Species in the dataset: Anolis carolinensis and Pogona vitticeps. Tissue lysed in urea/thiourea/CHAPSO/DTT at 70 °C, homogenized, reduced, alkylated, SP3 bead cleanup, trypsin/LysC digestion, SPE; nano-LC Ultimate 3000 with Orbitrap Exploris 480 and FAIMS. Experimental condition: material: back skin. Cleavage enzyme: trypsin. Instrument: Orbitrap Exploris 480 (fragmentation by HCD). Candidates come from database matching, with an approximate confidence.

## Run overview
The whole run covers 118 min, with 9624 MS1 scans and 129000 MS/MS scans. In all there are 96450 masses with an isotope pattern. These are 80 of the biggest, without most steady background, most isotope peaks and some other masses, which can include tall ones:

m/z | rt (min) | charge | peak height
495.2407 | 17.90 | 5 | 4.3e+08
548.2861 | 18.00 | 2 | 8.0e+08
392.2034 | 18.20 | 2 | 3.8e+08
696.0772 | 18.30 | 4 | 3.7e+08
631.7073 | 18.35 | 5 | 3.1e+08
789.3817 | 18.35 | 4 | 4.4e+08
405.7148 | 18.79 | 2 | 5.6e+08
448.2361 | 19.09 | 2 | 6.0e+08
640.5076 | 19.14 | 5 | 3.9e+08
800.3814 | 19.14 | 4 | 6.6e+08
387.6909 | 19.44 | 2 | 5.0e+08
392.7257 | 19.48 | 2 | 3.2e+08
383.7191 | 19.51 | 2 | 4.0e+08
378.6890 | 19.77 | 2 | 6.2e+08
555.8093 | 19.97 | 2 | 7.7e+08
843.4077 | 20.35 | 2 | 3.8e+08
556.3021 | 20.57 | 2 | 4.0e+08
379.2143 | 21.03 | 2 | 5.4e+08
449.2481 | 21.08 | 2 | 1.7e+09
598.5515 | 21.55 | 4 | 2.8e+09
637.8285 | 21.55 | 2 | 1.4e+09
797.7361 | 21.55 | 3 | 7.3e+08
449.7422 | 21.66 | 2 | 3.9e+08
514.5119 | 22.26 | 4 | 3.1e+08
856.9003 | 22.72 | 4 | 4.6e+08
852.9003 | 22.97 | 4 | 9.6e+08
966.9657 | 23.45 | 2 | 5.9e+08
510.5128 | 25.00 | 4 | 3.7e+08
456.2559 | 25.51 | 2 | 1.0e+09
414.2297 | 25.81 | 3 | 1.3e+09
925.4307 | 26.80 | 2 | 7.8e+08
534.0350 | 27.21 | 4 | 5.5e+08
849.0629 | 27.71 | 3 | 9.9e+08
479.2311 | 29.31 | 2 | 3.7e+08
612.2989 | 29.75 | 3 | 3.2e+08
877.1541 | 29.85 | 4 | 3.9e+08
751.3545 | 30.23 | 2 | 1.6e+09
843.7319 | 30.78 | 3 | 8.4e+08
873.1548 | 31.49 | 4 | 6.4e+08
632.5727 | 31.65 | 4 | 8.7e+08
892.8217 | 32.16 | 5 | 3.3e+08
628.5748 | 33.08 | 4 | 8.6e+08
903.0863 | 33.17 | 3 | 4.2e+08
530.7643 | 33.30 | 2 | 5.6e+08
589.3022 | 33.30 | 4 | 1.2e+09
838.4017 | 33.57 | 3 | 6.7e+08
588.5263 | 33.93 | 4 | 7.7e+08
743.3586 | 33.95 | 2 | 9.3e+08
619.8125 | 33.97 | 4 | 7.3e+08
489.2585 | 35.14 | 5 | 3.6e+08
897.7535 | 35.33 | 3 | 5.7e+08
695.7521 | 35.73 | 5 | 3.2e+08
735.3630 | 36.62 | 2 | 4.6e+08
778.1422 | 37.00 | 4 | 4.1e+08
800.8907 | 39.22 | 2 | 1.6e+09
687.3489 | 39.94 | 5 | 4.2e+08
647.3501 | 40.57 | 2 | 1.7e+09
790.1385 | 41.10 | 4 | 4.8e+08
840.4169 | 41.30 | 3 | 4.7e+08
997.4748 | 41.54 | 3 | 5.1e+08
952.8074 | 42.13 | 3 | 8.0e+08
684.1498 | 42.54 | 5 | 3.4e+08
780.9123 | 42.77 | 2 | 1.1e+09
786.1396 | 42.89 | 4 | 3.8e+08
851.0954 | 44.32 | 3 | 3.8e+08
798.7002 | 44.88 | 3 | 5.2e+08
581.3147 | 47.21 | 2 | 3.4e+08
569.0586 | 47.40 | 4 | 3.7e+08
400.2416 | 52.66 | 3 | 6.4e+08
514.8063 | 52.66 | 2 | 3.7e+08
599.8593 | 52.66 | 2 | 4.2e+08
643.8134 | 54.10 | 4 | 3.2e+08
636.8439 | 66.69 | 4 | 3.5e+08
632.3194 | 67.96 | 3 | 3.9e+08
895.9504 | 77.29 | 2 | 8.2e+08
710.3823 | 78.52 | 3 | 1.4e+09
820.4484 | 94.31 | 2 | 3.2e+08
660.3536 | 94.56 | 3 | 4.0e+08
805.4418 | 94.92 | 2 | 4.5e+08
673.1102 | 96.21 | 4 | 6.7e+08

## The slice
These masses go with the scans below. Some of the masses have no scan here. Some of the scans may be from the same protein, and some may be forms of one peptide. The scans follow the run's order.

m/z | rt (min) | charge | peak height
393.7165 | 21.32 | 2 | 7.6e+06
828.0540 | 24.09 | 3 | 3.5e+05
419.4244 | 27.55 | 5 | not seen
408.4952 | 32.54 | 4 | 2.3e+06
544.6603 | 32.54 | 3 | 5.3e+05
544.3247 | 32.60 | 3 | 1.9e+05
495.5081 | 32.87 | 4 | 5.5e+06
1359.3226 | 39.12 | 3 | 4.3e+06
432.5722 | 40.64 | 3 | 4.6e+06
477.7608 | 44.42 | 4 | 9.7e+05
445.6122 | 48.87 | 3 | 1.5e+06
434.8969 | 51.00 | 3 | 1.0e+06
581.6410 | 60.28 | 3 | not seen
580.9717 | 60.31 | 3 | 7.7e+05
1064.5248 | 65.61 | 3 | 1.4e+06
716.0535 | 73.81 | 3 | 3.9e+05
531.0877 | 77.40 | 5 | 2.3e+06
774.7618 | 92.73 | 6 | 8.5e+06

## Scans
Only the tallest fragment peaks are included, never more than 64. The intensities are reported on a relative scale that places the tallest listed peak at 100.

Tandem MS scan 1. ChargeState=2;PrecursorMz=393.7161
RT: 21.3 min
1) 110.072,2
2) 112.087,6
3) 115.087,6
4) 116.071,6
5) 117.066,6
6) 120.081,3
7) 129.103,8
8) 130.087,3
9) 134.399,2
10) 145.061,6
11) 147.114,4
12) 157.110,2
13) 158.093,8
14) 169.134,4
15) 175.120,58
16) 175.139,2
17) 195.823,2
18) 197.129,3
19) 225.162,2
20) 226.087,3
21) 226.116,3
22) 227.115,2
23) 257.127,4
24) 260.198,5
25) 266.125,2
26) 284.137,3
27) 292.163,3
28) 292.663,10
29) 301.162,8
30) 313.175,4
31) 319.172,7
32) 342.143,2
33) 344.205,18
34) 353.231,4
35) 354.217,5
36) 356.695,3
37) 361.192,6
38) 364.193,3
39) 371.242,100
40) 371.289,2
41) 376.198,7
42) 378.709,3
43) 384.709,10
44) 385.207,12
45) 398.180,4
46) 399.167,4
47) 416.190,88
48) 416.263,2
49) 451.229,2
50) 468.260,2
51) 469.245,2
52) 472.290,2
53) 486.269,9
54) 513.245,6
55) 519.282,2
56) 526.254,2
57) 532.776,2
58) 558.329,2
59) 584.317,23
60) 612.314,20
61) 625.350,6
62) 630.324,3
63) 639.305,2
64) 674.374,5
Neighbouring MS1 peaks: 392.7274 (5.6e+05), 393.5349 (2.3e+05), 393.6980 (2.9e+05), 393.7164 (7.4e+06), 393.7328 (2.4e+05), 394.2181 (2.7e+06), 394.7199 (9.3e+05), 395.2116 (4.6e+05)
Top candidate: RSGDPVR
Match confidence: likely
Competing matches: none close
Ion assignments:
m/z 112.087: imm. R-NH3
m/z 117.066: SG-CO internal
m/z 145.061: SG internal
m/z 157.110: y(1)-H2O+
m/z 158.093: y(1)-NH3+
m/z 169.134: PV-CO internal
m/z 175.120: y(1)+
m/z 197.129: PV internal
m/z 227.115: b(2)-NH3+
m/z 257.127: b(5)++
m/z 284.137: b(3)-NH3+
m/z 301.162: b(3)+
m/z 353.231: y(3)-H2O+
m/z 354.217: y(3)-NH3+
m/z 371.242: y(3)+
m/z 384.709: parent-H2O++
m/z 385.207: parent-NH3++
m/z 398.180: b(4)-H2O+
m/z 399.167: b(4)-NH3+
m/z 416.190: b(4)+
m/z 468.260: y(4)-H2O+
m/z 469.245: y(4)-NH3+
m/z 486.269: y(4)+
m/z 513.245: b(5)+
m/z 584.317: a(6)+
m/z 612.314: b(6)+
m/z 630.324: y(6)+

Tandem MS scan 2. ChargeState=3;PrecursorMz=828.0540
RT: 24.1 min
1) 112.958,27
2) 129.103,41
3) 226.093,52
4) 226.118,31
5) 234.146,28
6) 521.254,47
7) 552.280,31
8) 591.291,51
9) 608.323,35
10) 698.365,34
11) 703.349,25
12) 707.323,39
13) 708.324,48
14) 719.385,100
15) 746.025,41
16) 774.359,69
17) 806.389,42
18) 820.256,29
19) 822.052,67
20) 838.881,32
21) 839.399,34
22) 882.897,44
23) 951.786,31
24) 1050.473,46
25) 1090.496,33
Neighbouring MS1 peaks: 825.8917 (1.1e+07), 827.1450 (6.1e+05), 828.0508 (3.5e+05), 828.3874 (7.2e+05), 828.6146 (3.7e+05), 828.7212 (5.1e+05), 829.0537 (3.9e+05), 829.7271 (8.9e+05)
Top candidate: RESAFKPTGESNQDEVGEEASSK
Match confidence: very likely
Competing matches: none close
Source protein: Synemin (SYNM, A0ABM5EWV9)
Ion assignments:
m/z 129.103: y(1)-H2O+
m/z 234.146: y(2)+
m/z 521.254: y(5)+
m/z 552.280: b(10)++
m/z 591.291: b(5)+
m/z 707.323: y(7)+
m/z 719.385: b(6)+
m/z 774.359: b(14)++
m/z 806.389: y(8)+
m/z 822.052: parent-H2O+++
m/z 838.881: b(15)++
m/z 1090.496: y(21)-NH3++

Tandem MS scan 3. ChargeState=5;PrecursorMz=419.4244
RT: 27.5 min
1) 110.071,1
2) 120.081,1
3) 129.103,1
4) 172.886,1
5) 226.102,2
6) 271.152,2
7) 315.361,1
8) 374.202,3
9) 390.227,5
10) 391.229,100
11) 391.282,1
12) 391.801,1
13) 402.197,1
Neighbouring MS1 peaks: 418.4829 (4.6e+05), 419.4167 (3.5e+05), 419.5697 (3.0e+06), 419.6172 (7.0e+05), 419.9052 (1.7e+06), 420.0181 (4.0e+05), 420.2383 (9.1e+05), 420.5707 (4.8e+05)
Top candidate: not identified

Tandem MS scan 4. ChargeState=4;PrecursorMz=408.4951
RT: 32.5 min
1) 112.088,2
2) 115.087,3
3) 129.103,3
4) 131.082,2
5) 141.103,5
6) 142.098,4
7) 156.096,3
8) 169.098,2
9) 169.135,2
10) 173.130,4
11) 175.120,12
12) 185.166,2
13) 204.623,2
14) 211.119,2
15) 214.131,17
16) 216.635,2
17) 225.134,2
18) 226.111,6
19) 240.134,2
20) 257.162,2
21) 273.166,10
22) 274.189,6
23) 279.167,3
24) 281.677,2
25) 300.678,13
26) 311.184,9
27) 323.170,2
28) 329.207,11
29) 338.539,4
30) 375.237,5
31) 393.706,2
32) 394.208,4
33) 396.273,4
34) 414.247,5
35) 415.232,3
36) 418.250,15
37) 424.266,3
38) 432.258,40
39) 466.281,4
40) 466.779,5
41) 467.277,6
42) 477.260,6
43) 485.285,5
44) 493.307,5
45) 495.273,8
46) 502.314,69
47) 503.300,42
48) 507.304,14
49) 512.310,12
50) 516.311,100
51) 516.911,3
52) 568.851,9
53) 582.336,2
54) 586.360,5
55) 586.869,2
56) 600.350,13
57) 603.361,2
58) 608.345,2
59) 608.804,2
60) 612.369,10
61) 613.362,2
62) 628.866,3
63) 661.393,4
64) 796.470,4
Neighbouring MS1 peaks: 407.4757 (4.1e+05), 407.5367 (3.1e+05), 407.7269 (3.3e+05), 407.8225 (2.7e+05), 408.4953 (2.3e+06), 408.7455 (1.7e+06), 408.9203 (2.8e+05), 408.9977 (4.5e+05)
Top candidate: RGPPSLARPVPAGTVR
Match confidence: near certain
Competing matches: none close
Source protein: Synemin (SYNM, A0ABM5EWV9)
Ion assignments:
m/z 112.088: imm. R-NH3
m/z 141.103: PA-CO internal
m/z 156.096: b(3)++
m/z 169.098: PA internal
m/z 175.120: y(1)+
m/z 204.623: b(4)++
m/z 214.131: b(2)+
m/z 216.635: y(4)++
m/z 257.162: y(2)-NH3+
m/z 274.189: y(2)+
m/z 279.167: b(8)+++
m/z 300.678: y(6)++
m/z 311.184: b(3)+
m/z 375.237: y(3)+
m/z 414.247: y(4)-H2O+
m/z 415.232: y(4)-NH3+
m/z 418.250: b(8)++
m/z 424.266: ARPV internal
m/z 432.258: y(4)+
m/z 466.779: b(9)++
m/z 467.277: a(5)+
m/z 477.260: b(5)-H2O+
m/z 485.285: y(5)-H2O+
m/z 495.273: b(5)+
m/z 503.300: y(5)+
m/z 507.304: b(10)-H2O++
m/z 512.310: y(10)++
m/z 516.311: b(10)++
m/z 568.851: y(11)++
m/z 582.336: y(6)-H2O+
m/z 600.350: y(6)+
m/z 603.361: y(12)-H2O++
m/z 612.369: y(12)++
m/z 628.866: b(13)++
m/z 796.470: y(8)+

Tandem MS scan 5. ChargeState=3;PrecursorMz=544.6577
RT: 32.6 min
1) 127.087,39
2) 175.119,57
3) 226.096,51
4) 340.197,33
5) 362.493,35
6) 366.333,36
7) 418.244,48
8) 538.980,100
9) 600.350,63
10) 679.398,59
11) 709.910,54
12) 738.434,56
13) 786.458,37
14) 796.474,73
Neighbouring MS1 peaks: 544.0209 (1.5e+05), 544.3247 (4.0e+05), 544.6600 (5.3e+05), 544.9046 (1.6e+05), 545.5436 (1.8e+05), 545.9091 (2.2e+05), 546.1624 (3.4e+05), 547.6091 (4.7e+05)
Top candidate: RGPPSLARPVPAGTVR at M+1
Match confidence: very likely
Competing matches: none close
Source protein: Synemin (SYNM, A0ABM5EWV9)
Ion assignments:
m/z 175.119: y(1)+
m/z 340.197: b(7)++
m/z 418.244: b(8)++
m/z 600.350: y(6)+
m/z 679.398: b(7)+
m/z 796.474: y(8)+

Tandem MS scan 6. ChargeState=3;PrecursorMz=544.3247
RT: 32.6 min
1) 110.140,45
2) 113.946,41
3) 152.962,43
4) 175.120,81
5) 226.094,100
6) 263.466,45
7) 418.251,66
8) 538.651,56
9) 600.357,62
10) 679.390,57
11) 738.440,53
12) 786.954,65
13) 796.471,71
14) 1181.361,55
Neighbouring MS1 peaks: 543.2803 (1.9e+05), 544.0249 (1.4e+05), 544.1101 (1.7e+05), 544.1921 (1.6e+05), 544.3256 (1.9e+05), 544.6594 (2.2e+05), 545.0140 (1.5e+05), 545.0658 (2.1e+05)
Same neutral mass as scan 4, in a different charge state and at about the same time. Shared peaks include that scan's b(8)++, y(1)+ and y(8)+.
Top candidate: RGPPSLARPVPAGTVR
Match confidence: very likely
Competing matches: none close
Source protein: Synemin (SYNM, A0ABM5EWV9)
Ion assignments:
m/z 175.120: y(1)+
m/z 418.251: b(8)++
m/z 538.651: parent-NH3+++
m/z 679.390: b(7)+
m/z 796.471: y(8)+

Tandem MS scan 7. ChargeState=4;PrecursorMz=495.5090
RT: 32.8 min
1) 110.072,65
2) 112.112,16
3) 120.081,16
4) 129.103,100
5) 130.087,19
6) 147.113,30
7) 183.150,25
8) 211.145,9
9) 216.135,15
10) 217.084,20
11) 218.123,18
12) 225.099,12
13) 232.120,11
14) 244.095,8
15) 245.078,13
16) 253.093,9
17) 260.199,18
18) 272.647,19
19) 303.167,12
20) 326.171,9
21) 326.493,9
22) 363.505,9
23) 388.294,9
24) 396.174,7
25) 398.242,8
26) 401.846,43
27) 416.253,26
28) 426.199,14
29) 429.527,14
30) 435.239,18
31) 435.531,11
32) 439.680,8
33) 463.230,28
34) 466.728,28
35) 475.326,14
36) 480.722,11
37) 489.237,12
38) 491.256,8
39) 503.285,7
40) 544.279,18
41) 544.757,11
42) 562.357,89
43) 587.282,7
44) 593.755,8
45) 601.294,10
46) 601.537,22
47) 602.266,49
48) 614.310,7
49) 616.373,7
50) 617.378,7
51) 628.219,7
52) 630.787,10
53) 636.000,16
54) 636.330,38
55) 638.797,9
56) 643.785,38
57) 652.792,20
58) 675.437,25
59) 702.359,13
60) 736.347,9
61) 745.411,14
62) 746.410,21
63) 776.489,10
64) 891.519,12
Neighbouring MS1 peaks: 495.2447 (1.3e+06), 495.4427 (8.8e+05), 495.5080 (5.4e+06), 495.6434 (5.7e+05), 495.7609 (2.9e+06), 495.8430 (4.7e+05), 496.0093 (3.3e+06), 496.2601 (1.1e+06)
Top candidate: NLTEEMAALDESISKLSK
Match confidence: very likely
Competing matches: none close
Source protein: Myosin heavy chain 13 (LOC100555977, A0A803SPP2, Anolis carolinensis)
Ion assignments:
m/z 129.103: y(1)-H2O+
m/z 130.087: y(1)-NH3+
m/z 147.113: y(1)+
m/z 216.135: y(2)-H2O+
m/z 475.326: y(4)+
m/z 491.256: parent-NH3++++
m/z 562.357: y(5)+
m/z 675.437: y(6)+
m/z 891.519: y(8)+

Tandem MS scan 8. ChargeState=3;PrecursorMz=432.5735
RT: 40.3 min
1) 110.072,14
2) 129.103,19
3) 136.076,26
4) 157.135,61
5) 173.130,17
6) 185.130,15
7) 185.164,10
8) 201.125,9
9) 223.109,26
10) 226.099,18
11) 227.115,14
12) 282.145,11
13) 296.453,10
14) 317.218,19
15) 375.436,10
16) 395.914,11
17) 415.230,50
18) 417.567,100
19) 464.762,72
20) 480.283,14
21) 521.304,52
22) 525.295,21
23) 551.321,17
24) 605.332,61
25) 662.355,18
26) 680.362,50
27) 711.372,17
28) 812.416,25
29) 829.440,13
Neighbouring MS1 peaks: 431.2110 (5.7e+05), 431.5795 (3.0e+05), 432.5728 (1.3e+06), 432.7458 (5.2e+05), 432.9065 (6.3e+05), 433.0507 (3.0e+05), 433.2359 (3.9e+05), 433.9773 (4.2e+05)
Top candidate: no confident match

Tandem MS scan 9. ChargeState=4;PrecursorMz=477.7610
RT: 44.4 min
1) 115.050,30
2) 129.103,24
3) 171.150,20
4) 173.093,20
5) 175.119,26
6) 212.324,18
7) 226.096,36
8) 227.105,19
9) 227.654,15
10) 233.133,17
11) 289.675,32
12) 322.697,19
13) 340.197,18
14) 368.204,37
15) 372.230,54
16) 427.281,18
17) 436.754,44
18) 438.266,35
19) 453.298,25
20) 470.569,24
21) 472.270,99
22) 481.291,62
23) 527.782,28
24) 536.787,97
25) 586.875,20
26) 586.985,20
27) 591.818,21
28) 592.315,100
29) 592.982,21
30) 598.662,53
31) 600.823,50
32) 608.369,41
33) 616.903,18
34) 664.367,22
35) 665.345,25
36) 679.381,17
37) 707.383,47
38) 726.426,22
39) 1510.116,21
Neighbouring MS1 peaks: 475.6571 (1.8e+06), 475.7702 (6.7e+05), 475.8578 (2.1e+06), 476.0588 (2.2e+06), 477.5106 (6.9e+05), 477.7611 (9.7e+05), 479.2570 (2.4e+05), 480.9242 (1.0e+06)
Top candidate: GGPRLPEQEAEVAELRR at M+1
Match confidence: near certain
Competing matches: none close
Source protein: Synemin (SYNM, A0ABM5EWV9)
Ion assignments:
m/z 115.050: b(2)+
m/z 175.119: y(1)+
m/z 227.105: PE internal
m/z 289.675: b(6)++
m/z 322.697: y(5)++
m/z 368.204: b(4)+
m/z 372.230: y(6)++
m/z 427.281: y(3)-NH3+
m/z 436.754: y(7)++
m/z 453.298: a(5)+
m/z 472.270: y(8)++
m/z 481.291: b(5)+
m/z 527.782: y(9)-H2O++
m/z 536.787: y(9)++
m/z 591.818: y(10)-H2O++
m/z 592.315: y(10)-NH3++
m/z 600.823: y(10)++
m/z 665.345: y(11)++
m/z 707.383: b(7)+
m/z 726.426: y(6)-NH3+

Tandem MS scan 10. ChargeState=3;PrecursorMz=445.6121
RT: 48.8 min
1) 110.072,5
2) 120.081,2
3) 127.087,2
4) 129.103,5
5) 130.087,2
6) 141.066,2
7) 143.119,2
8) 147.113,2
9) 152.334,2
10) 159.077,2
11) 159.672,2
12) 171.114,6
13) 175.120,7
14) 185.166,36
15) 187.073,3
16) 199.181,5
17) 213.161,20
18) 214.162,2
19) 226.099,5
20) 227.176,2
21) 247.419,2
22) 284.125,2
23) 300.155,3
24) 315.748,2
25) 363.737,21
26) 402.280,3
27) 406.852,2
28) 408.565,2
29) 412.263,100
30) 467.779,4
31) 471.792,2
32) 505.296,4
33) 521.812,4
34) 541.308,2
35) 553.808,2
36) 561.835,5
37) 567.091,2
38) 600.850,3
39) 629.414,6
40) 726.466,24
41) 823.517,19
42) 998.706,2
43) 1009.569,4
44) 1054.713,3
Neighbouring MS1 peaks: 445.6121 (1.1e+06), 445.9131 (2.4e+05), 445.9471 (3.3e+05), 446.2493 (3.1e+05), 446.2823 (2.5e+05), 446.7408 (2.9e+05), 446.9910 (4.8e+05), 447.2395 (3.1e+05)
Top candidate: VLLGEPPGGIVKR
Match confidence: near certain
Competing matches: none close
Source protein: Aspartyl/asparaginyl beta-hydroxylase isoform X7 (ASPH, A0ABM5GBP3)
Ion assignments:
m/z 143.119: LG-CO internal
m/z 159.077: GE-CO internal
m/z 171.114: LG internal
m/z 175.120: y(1)+
m/z 185.166: a(2)+
m/z 187.073: GE internal
m/z 199.181: LL-CO internal
m/z 213.161: b(2)+
m/z 214.162: b(2)+ isotope
m/z 227.176: LL internal
m/z 284.125: GEP internal
m/z 300.155: LGE internal
m/z 363.737: y(7)++
m/z 412.263: y(8)++
m/z 467.779: y(9)-H2O++
m/z 505.296: y(10)++
m/z 561.835: y(11)++
m/z 629.414: y(6)+
m/z 726.466: y(7)+
m/z 823.517: y(8)+

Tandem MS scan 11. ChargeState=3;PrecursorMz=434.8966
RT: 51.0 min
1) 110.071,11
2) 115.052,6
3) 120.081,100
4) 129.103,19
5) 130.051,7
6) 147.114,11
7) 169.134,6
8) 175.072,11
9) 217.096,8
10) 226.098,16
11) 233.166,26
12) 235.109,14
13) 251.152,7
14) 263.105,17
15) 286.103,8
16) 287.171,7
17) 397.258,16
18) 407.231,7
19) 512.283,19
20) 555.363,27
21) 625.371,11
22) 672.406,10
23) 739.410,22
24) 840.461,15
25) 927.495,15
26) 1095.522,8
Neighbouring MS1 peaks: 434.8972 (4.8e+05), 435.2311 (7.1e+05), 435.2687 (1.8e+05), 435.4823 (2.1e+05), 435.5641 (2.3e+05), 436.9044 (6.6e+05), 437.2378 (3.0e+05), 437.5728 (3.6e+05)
Top candidate: LFDSTNLDHLK
Match confidence: near certain
Competing matches: none close
Source protein: Eukaryotic translation initiation factor 3 subunit I (EIF3I, A0ABM5ES02)
Ion assignments:
m/z 110.071: imm. H
m/z 120.081: imm. F
m/z 129.103: y(1)-H2O+
m/z 147.114: y(1)+
m/z 233.166: a(2)+
m/z 235.109: FD-CO internal
m/z 251.152: HL internal
m/z 263.105: FD internal
m/z 397.258: y(3)+
m/z 512.283: y(4)+
m/z 625.371: y(5)+
m/z 739.410: y(6)+
m/z 840.461: y(7)+
m/z 927.495: y(8)+

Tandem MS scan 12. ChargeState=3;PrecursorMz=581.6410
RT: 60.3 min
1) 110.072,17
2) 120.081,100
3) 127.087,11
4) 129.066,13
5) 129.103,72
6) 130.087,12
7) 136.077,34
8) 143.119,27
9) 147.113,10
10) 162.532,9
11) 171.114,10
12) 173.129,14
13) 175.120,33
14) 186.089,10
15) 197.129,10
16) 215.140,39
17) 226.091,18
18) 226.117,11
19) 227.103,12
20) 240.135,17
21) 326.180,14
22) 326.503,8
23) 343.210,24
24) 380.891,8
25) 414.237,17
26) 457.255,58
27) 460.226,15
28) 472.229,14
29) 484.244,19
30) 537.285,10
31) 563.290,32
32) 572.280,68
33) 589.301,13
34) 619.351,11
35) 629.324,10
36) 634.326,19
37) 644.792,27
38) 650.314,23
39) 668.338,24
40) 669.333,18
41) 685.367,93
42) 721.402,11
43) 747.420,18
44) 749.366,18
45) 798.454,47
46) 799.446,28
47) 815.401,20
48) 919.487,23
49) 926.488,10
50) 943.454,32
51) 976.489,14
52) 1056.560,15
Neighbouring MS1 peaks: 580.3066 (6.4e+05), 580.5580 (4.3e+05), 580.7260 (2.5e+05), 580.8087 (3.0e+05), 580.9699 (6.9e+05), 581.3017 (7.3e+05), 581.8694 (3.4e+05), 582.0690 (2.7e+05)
Top candidate: KEPEPSFQILDNPAR at M+2
Match confidence: near certain
Competing matches: none close
Source protein: 26S proteasome non-ATPase regulatory subunit 1 (PSMD1, A0ABM5G459)
Ion assignments:
m/z 120.081: imm. F
m/z 175.120: y(1)+
m/z 227.103: EP internal
m/z 240.135: b(2)-H2O+
m/z 326.180: y(3)-NH3+
m/z 343.210: y(3)+
m/z 457.255: y(4)+
m/z 472.229: b(8)++
m/z 484.244: b(4)+
m/z 537.285: y(9)++
m/z 563.290: b(5)-H2O+
m/z 572.280: y(5)+
m/z 629.324: y(11)++
m/z 634.326: b(11)-NH3++
m/z 650.314: b(6)-H2O+
m/z 668.338: b(6)+
m/z 685.367: y(6)+
m/z 798.454: y(7)+
m/z 815.401: b(7)+
m/z 926.488: y(8)+
m/z 943.454: b(8)+
m/z 1056.560: y(9)-NH3+

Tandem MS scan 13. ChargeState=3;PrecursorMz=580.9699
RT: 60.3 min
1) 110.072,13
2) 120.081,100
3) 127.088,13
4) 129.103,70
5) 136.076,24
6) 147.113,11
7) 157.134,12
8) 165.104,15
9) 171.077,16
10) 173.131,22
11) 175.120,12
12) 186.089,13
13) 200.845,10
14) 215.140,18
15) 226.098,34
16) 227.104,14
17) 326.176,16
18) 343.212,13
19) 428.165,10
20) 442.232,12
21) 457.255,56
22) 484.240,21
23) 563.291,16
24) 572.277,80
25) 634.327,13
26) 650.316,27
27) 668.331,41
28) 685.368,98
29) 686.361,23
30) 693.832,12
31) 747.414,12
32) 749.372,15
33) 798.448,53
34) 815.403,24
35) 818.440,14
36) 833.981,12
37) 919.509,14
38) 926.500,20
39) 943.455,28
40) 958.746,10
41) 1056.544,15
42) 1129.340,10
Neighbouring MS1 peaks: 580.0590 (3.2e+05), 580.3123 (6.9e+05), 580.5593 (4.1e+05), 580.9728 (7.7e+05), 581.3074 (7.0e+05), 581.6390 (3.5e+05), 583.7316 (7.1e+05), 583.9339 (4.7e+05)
Top candidate: KEPEPSFQILDNPAR
Match confidence: near certain
Competing matches: none close
Source protein: 26S proteasome non-ATPase regulatory subunit 1 (PSMD1, A0ABM5G459)
Ion assignments:
m/z 120.081: imm. F
m/z 175.120: y(1)+
m/z 227.104: EP internal
m/z 343.212: y(3)+
m/z 457.255: y(4)+
m/z 484.240: b(4)+
m/z 563.291: b(5)-H2O+
m/z 572.277: y(5)+
m/z 634.327: b(11)-NH3++
m/z 650.316: b(6)-H2O+
m/z 668.331: b(6)+
m/z 685.368: y(6)+
m/z 798.448: y(7)+
m/z 815.403: b(7)+
m/z 926.500: y(8)+
m/z 943.455: b(8)+
m/z 1056.544: b(9)+

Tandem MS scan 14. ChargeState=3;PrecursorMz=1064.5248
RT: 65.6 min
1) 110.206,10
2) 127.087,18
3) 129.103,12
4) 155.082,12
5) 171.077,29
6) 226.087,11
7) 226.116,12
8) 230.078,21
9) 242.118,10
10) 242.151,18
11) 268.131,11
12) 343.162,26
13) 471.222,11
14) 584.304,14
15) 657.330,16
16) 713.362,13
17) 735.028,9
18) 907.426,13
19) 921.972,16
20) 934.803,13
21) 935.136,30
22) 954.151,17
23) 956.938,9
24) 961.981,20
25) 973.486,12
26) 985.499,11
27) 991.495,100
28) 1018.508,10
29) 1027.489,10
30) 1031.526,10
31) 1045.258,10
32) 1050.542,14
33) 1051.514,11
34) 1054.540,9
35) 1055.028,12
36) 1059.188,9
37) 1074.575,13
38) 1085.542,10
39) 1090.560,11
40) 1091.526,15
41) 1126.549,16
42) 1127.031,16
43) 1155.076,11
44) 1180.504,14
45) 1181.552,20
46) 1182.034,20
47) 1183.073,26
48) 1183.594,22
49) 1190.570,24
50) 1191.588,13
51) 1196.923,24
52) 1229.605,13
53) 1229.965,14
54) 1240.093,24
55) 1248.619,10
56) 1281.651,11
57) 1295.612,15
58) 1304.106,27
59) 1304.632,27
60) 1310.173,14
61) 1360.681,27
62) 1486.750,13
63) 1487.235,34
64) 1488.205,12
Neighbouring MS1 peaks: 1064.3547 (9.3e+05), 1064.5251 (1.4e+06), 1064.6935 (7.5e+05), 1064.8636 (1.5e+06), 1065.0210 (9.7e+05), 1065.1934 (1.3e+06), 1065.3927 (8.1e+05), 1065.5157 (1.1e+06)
Top candidate: NDLQLQVQSETESLADAEERC[+57.0215]EGLIKSK at M+1
Match confidence: likely
Competing matches: NDLQLQ[+0.9840]VQSETESLADAEERC[+57.0215]EGLIKSK (long shot)
Source protein: Myosin heavy chain 13 (LOC100555977, A0A803SPP2, Anolis carolinensis)
Ion assignments (best match):
m/z 129.103: y(1)-H2O+
m/z 230.078: b(2)+
m/z 343.162: b(3)+
m/z 471.222: b(4)+
m/z 584.304: b(5)+
m/z 1018.508: y(18)++
m/z 1126.549: y(20)++
m/z 1181.552: y(21)-H2O++
m/z 1190.570: y(21)++
m/z 1240.093: y(22)++
m/z 1295.612: y(23)-NH3++
m/z 1360.681: y(24)++

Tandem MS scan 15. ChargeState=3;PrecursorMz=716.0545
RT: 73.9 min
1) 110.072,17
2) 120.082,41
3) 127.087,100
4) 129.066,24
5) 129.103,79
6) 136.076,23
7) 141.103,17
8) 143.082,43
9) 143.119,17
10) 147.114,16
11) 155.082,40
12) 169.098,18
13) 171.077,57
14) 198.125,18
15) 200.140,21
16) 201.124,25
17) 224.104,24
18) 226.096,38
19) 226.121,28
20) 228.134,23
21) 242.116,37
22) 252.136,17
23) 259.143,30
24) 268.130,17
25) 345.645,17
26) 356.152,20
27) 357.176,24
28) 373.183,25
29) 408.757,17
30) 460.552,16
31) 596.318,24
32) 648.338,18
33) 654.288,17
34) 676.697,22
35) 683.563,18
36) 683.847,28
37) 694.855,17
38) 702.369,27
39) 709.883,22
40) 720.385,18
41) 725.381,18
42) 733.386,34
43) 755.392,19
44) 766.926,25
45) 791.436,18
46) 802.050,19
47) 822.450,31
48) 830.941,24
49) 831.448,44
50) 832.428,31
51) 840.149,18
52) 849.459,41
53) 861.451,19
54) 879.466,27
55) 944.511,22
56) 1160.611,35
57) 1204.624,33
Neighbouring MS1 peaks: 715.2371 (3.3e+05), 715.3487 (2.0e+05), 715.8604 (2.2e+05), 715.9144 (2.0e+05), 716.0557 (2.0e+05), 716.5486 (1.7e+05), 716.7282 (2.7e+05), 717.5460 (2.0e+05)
Top candidate: SK[+43.0058]NIEITLEDVKSTVGNQK
Match confidence: toss-up
Competing matches: none close
Source protein: Synemin (SYNM, A0ABM5EWV9), if the peptide is right
Ion assignments:
m/z 129.103: y(1)-H2O+
m/z 147.114: y(1)+
m/z 242.116: b(2)-NH3+
m/z 259.143: b(2)+
m/z 356.152: b(3)-NH3+
m/z 373.183: b(3)+
m/z 709.883: y(13)++
m/z 733.386: y(7)+
m/z 830.941: y(15)++
m/z 831.448: y(15)++ isotope
m/z 879.466: b(16)++
m/z 944.511: y(17)++
m/z 1204.624: y(11)+

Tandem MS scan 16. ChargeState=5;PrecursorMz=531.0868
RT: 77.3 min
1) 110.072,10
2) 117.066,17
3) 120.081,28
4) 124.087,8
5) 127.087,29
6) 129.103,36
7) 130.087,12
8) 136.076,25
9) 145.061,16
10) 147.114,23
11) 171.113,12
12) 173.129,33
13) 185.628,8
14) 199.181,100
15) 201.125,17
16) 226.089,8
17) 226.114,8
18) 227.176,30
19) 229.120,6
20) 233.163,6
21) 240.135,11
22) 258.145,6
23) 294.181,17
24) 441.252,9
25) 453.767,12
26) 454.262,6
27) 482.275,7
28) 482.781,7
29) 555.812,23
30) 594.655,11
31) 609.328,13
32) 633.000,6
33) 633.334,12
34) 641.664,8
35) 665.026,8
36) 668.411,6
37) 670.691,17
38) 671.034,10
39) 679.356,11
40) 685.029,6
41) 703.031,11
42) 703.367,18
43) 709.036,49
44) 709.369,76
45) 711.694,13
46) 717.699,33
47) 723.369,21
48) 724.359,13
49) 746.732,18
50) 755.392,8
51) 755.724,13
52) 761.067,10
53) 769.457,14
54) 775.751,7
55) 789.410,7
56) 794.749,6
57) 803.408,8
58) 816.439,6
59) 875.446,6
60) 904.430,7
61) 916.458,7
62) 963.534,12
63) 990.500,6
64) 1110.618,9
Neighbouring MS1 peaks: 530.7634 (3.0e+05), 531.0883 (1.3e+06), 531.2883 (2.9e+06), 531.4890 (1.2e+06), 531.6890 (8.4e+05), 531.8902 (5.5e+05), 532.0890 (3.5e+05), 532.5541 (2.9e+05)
Top candidate: LLSSIDVDHNQYRFGHTKVFFK
Match confidence: very likely
Competing matches: none close
Source protein: Myosin heavy chain 13 (LOC100555977, A0A803SPP2, Anolis carolinensis)
Ion assignments:
m/z 110.072: imm. H
m/z 120.081: imm. F
m/z 129.103: y(1)-H2O+
m/z 130.087: y(1)-NH3+
m/z 136.076: imm. Y
m/z 147.114: y(1)+
m/z 199.181: a(2)+
m/z 227.176: b(2)+
m/z 294.181: y(2)+
m/z 441.252: y(3)+
m/z 453.767: y(7)++
m/z 482.275: y(8)++
m/z 482.781: y(8)++ isotope
m/z 555.812: y(9)++
m/z 668.411: y(5)+
m/z 769.457: y(6)+
m/z 963.534: y(8)+
m/z 1110.618: y(9)+

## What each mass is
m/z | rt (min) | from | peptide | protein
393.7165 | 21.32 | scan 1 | RSGDPVR (uncertain) | -
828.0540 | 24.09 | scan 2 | RESAFKPTGESNQDEVGEEASSK | SYNM
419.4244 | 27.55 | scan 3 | unassigned | -
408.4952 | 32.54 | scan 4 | RGPPSLARPVPAGTVR | SYNM
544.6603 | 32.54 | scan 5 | RGPPSLARPVPAGTVR at M+1 | SYNM
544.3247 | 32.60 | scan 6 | RGPPSLARPVPAGTVR | SYNM
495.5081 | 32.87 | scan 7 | NLTEEMAALDESISKLSK | Myosin heavy chain 13 (A0A803SPP2)
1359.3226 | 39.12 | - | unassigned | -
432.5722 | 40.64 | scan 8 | unassigned | -
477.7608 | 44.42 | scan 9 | GGPRLPEQEAEVAELRR at M+1 | SYNM
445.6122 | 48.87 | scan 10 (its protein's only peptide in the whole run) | VLLGEPPGGIVKR | ASPH (rests on one peptide)
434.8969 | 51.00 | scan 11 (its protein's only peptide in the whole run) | LFDSTNLDHLK | EIF3I (rests on one peptide)
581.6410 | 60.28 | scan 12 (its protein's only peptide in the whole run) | KEPEPSFQILDNPAR at M+2 | PSMD1 (rests on one peptide)
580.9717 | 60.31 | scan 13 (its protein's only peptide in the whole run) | KEPEPSFQILDNPAR | PSMD1 (rests on one peptide)
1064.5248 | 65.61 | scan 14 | NDLQLQVQSETESLADAEERC[+57.0215]EGLIKSK at M+1 (uncertain) | Myosin heavy chain 13 (A0A803SPP2)
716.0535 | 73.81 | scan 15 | SK[+43.0058]NIEITLEDVKSTVGNQK (only a guess) | SYNM, if the peptide is right
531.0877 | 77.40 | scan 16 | LLSSIDVDHNQYRFGHTKVFFK | Myosin heavy chain 13 (A0A803SPP2)
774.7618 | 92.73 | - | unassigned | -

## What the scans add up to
- Scans 2, 4, 5, 6 and 9: 3 peptides of Synemin (SYNM, A0ABM5EWV9). These scans cover residues 50-66, 153-168 and 682-704 of its 1640 residues. Scan 15 may belong here too.
- Scans 7, 14 and 16: 3 peptides of Myosin heavy chain 13 (LOC100555977, A0A803SPP2, Anolis carolinensis). These scans cover residues 747-768, 887-914 and 979-996 of its 1957 residues.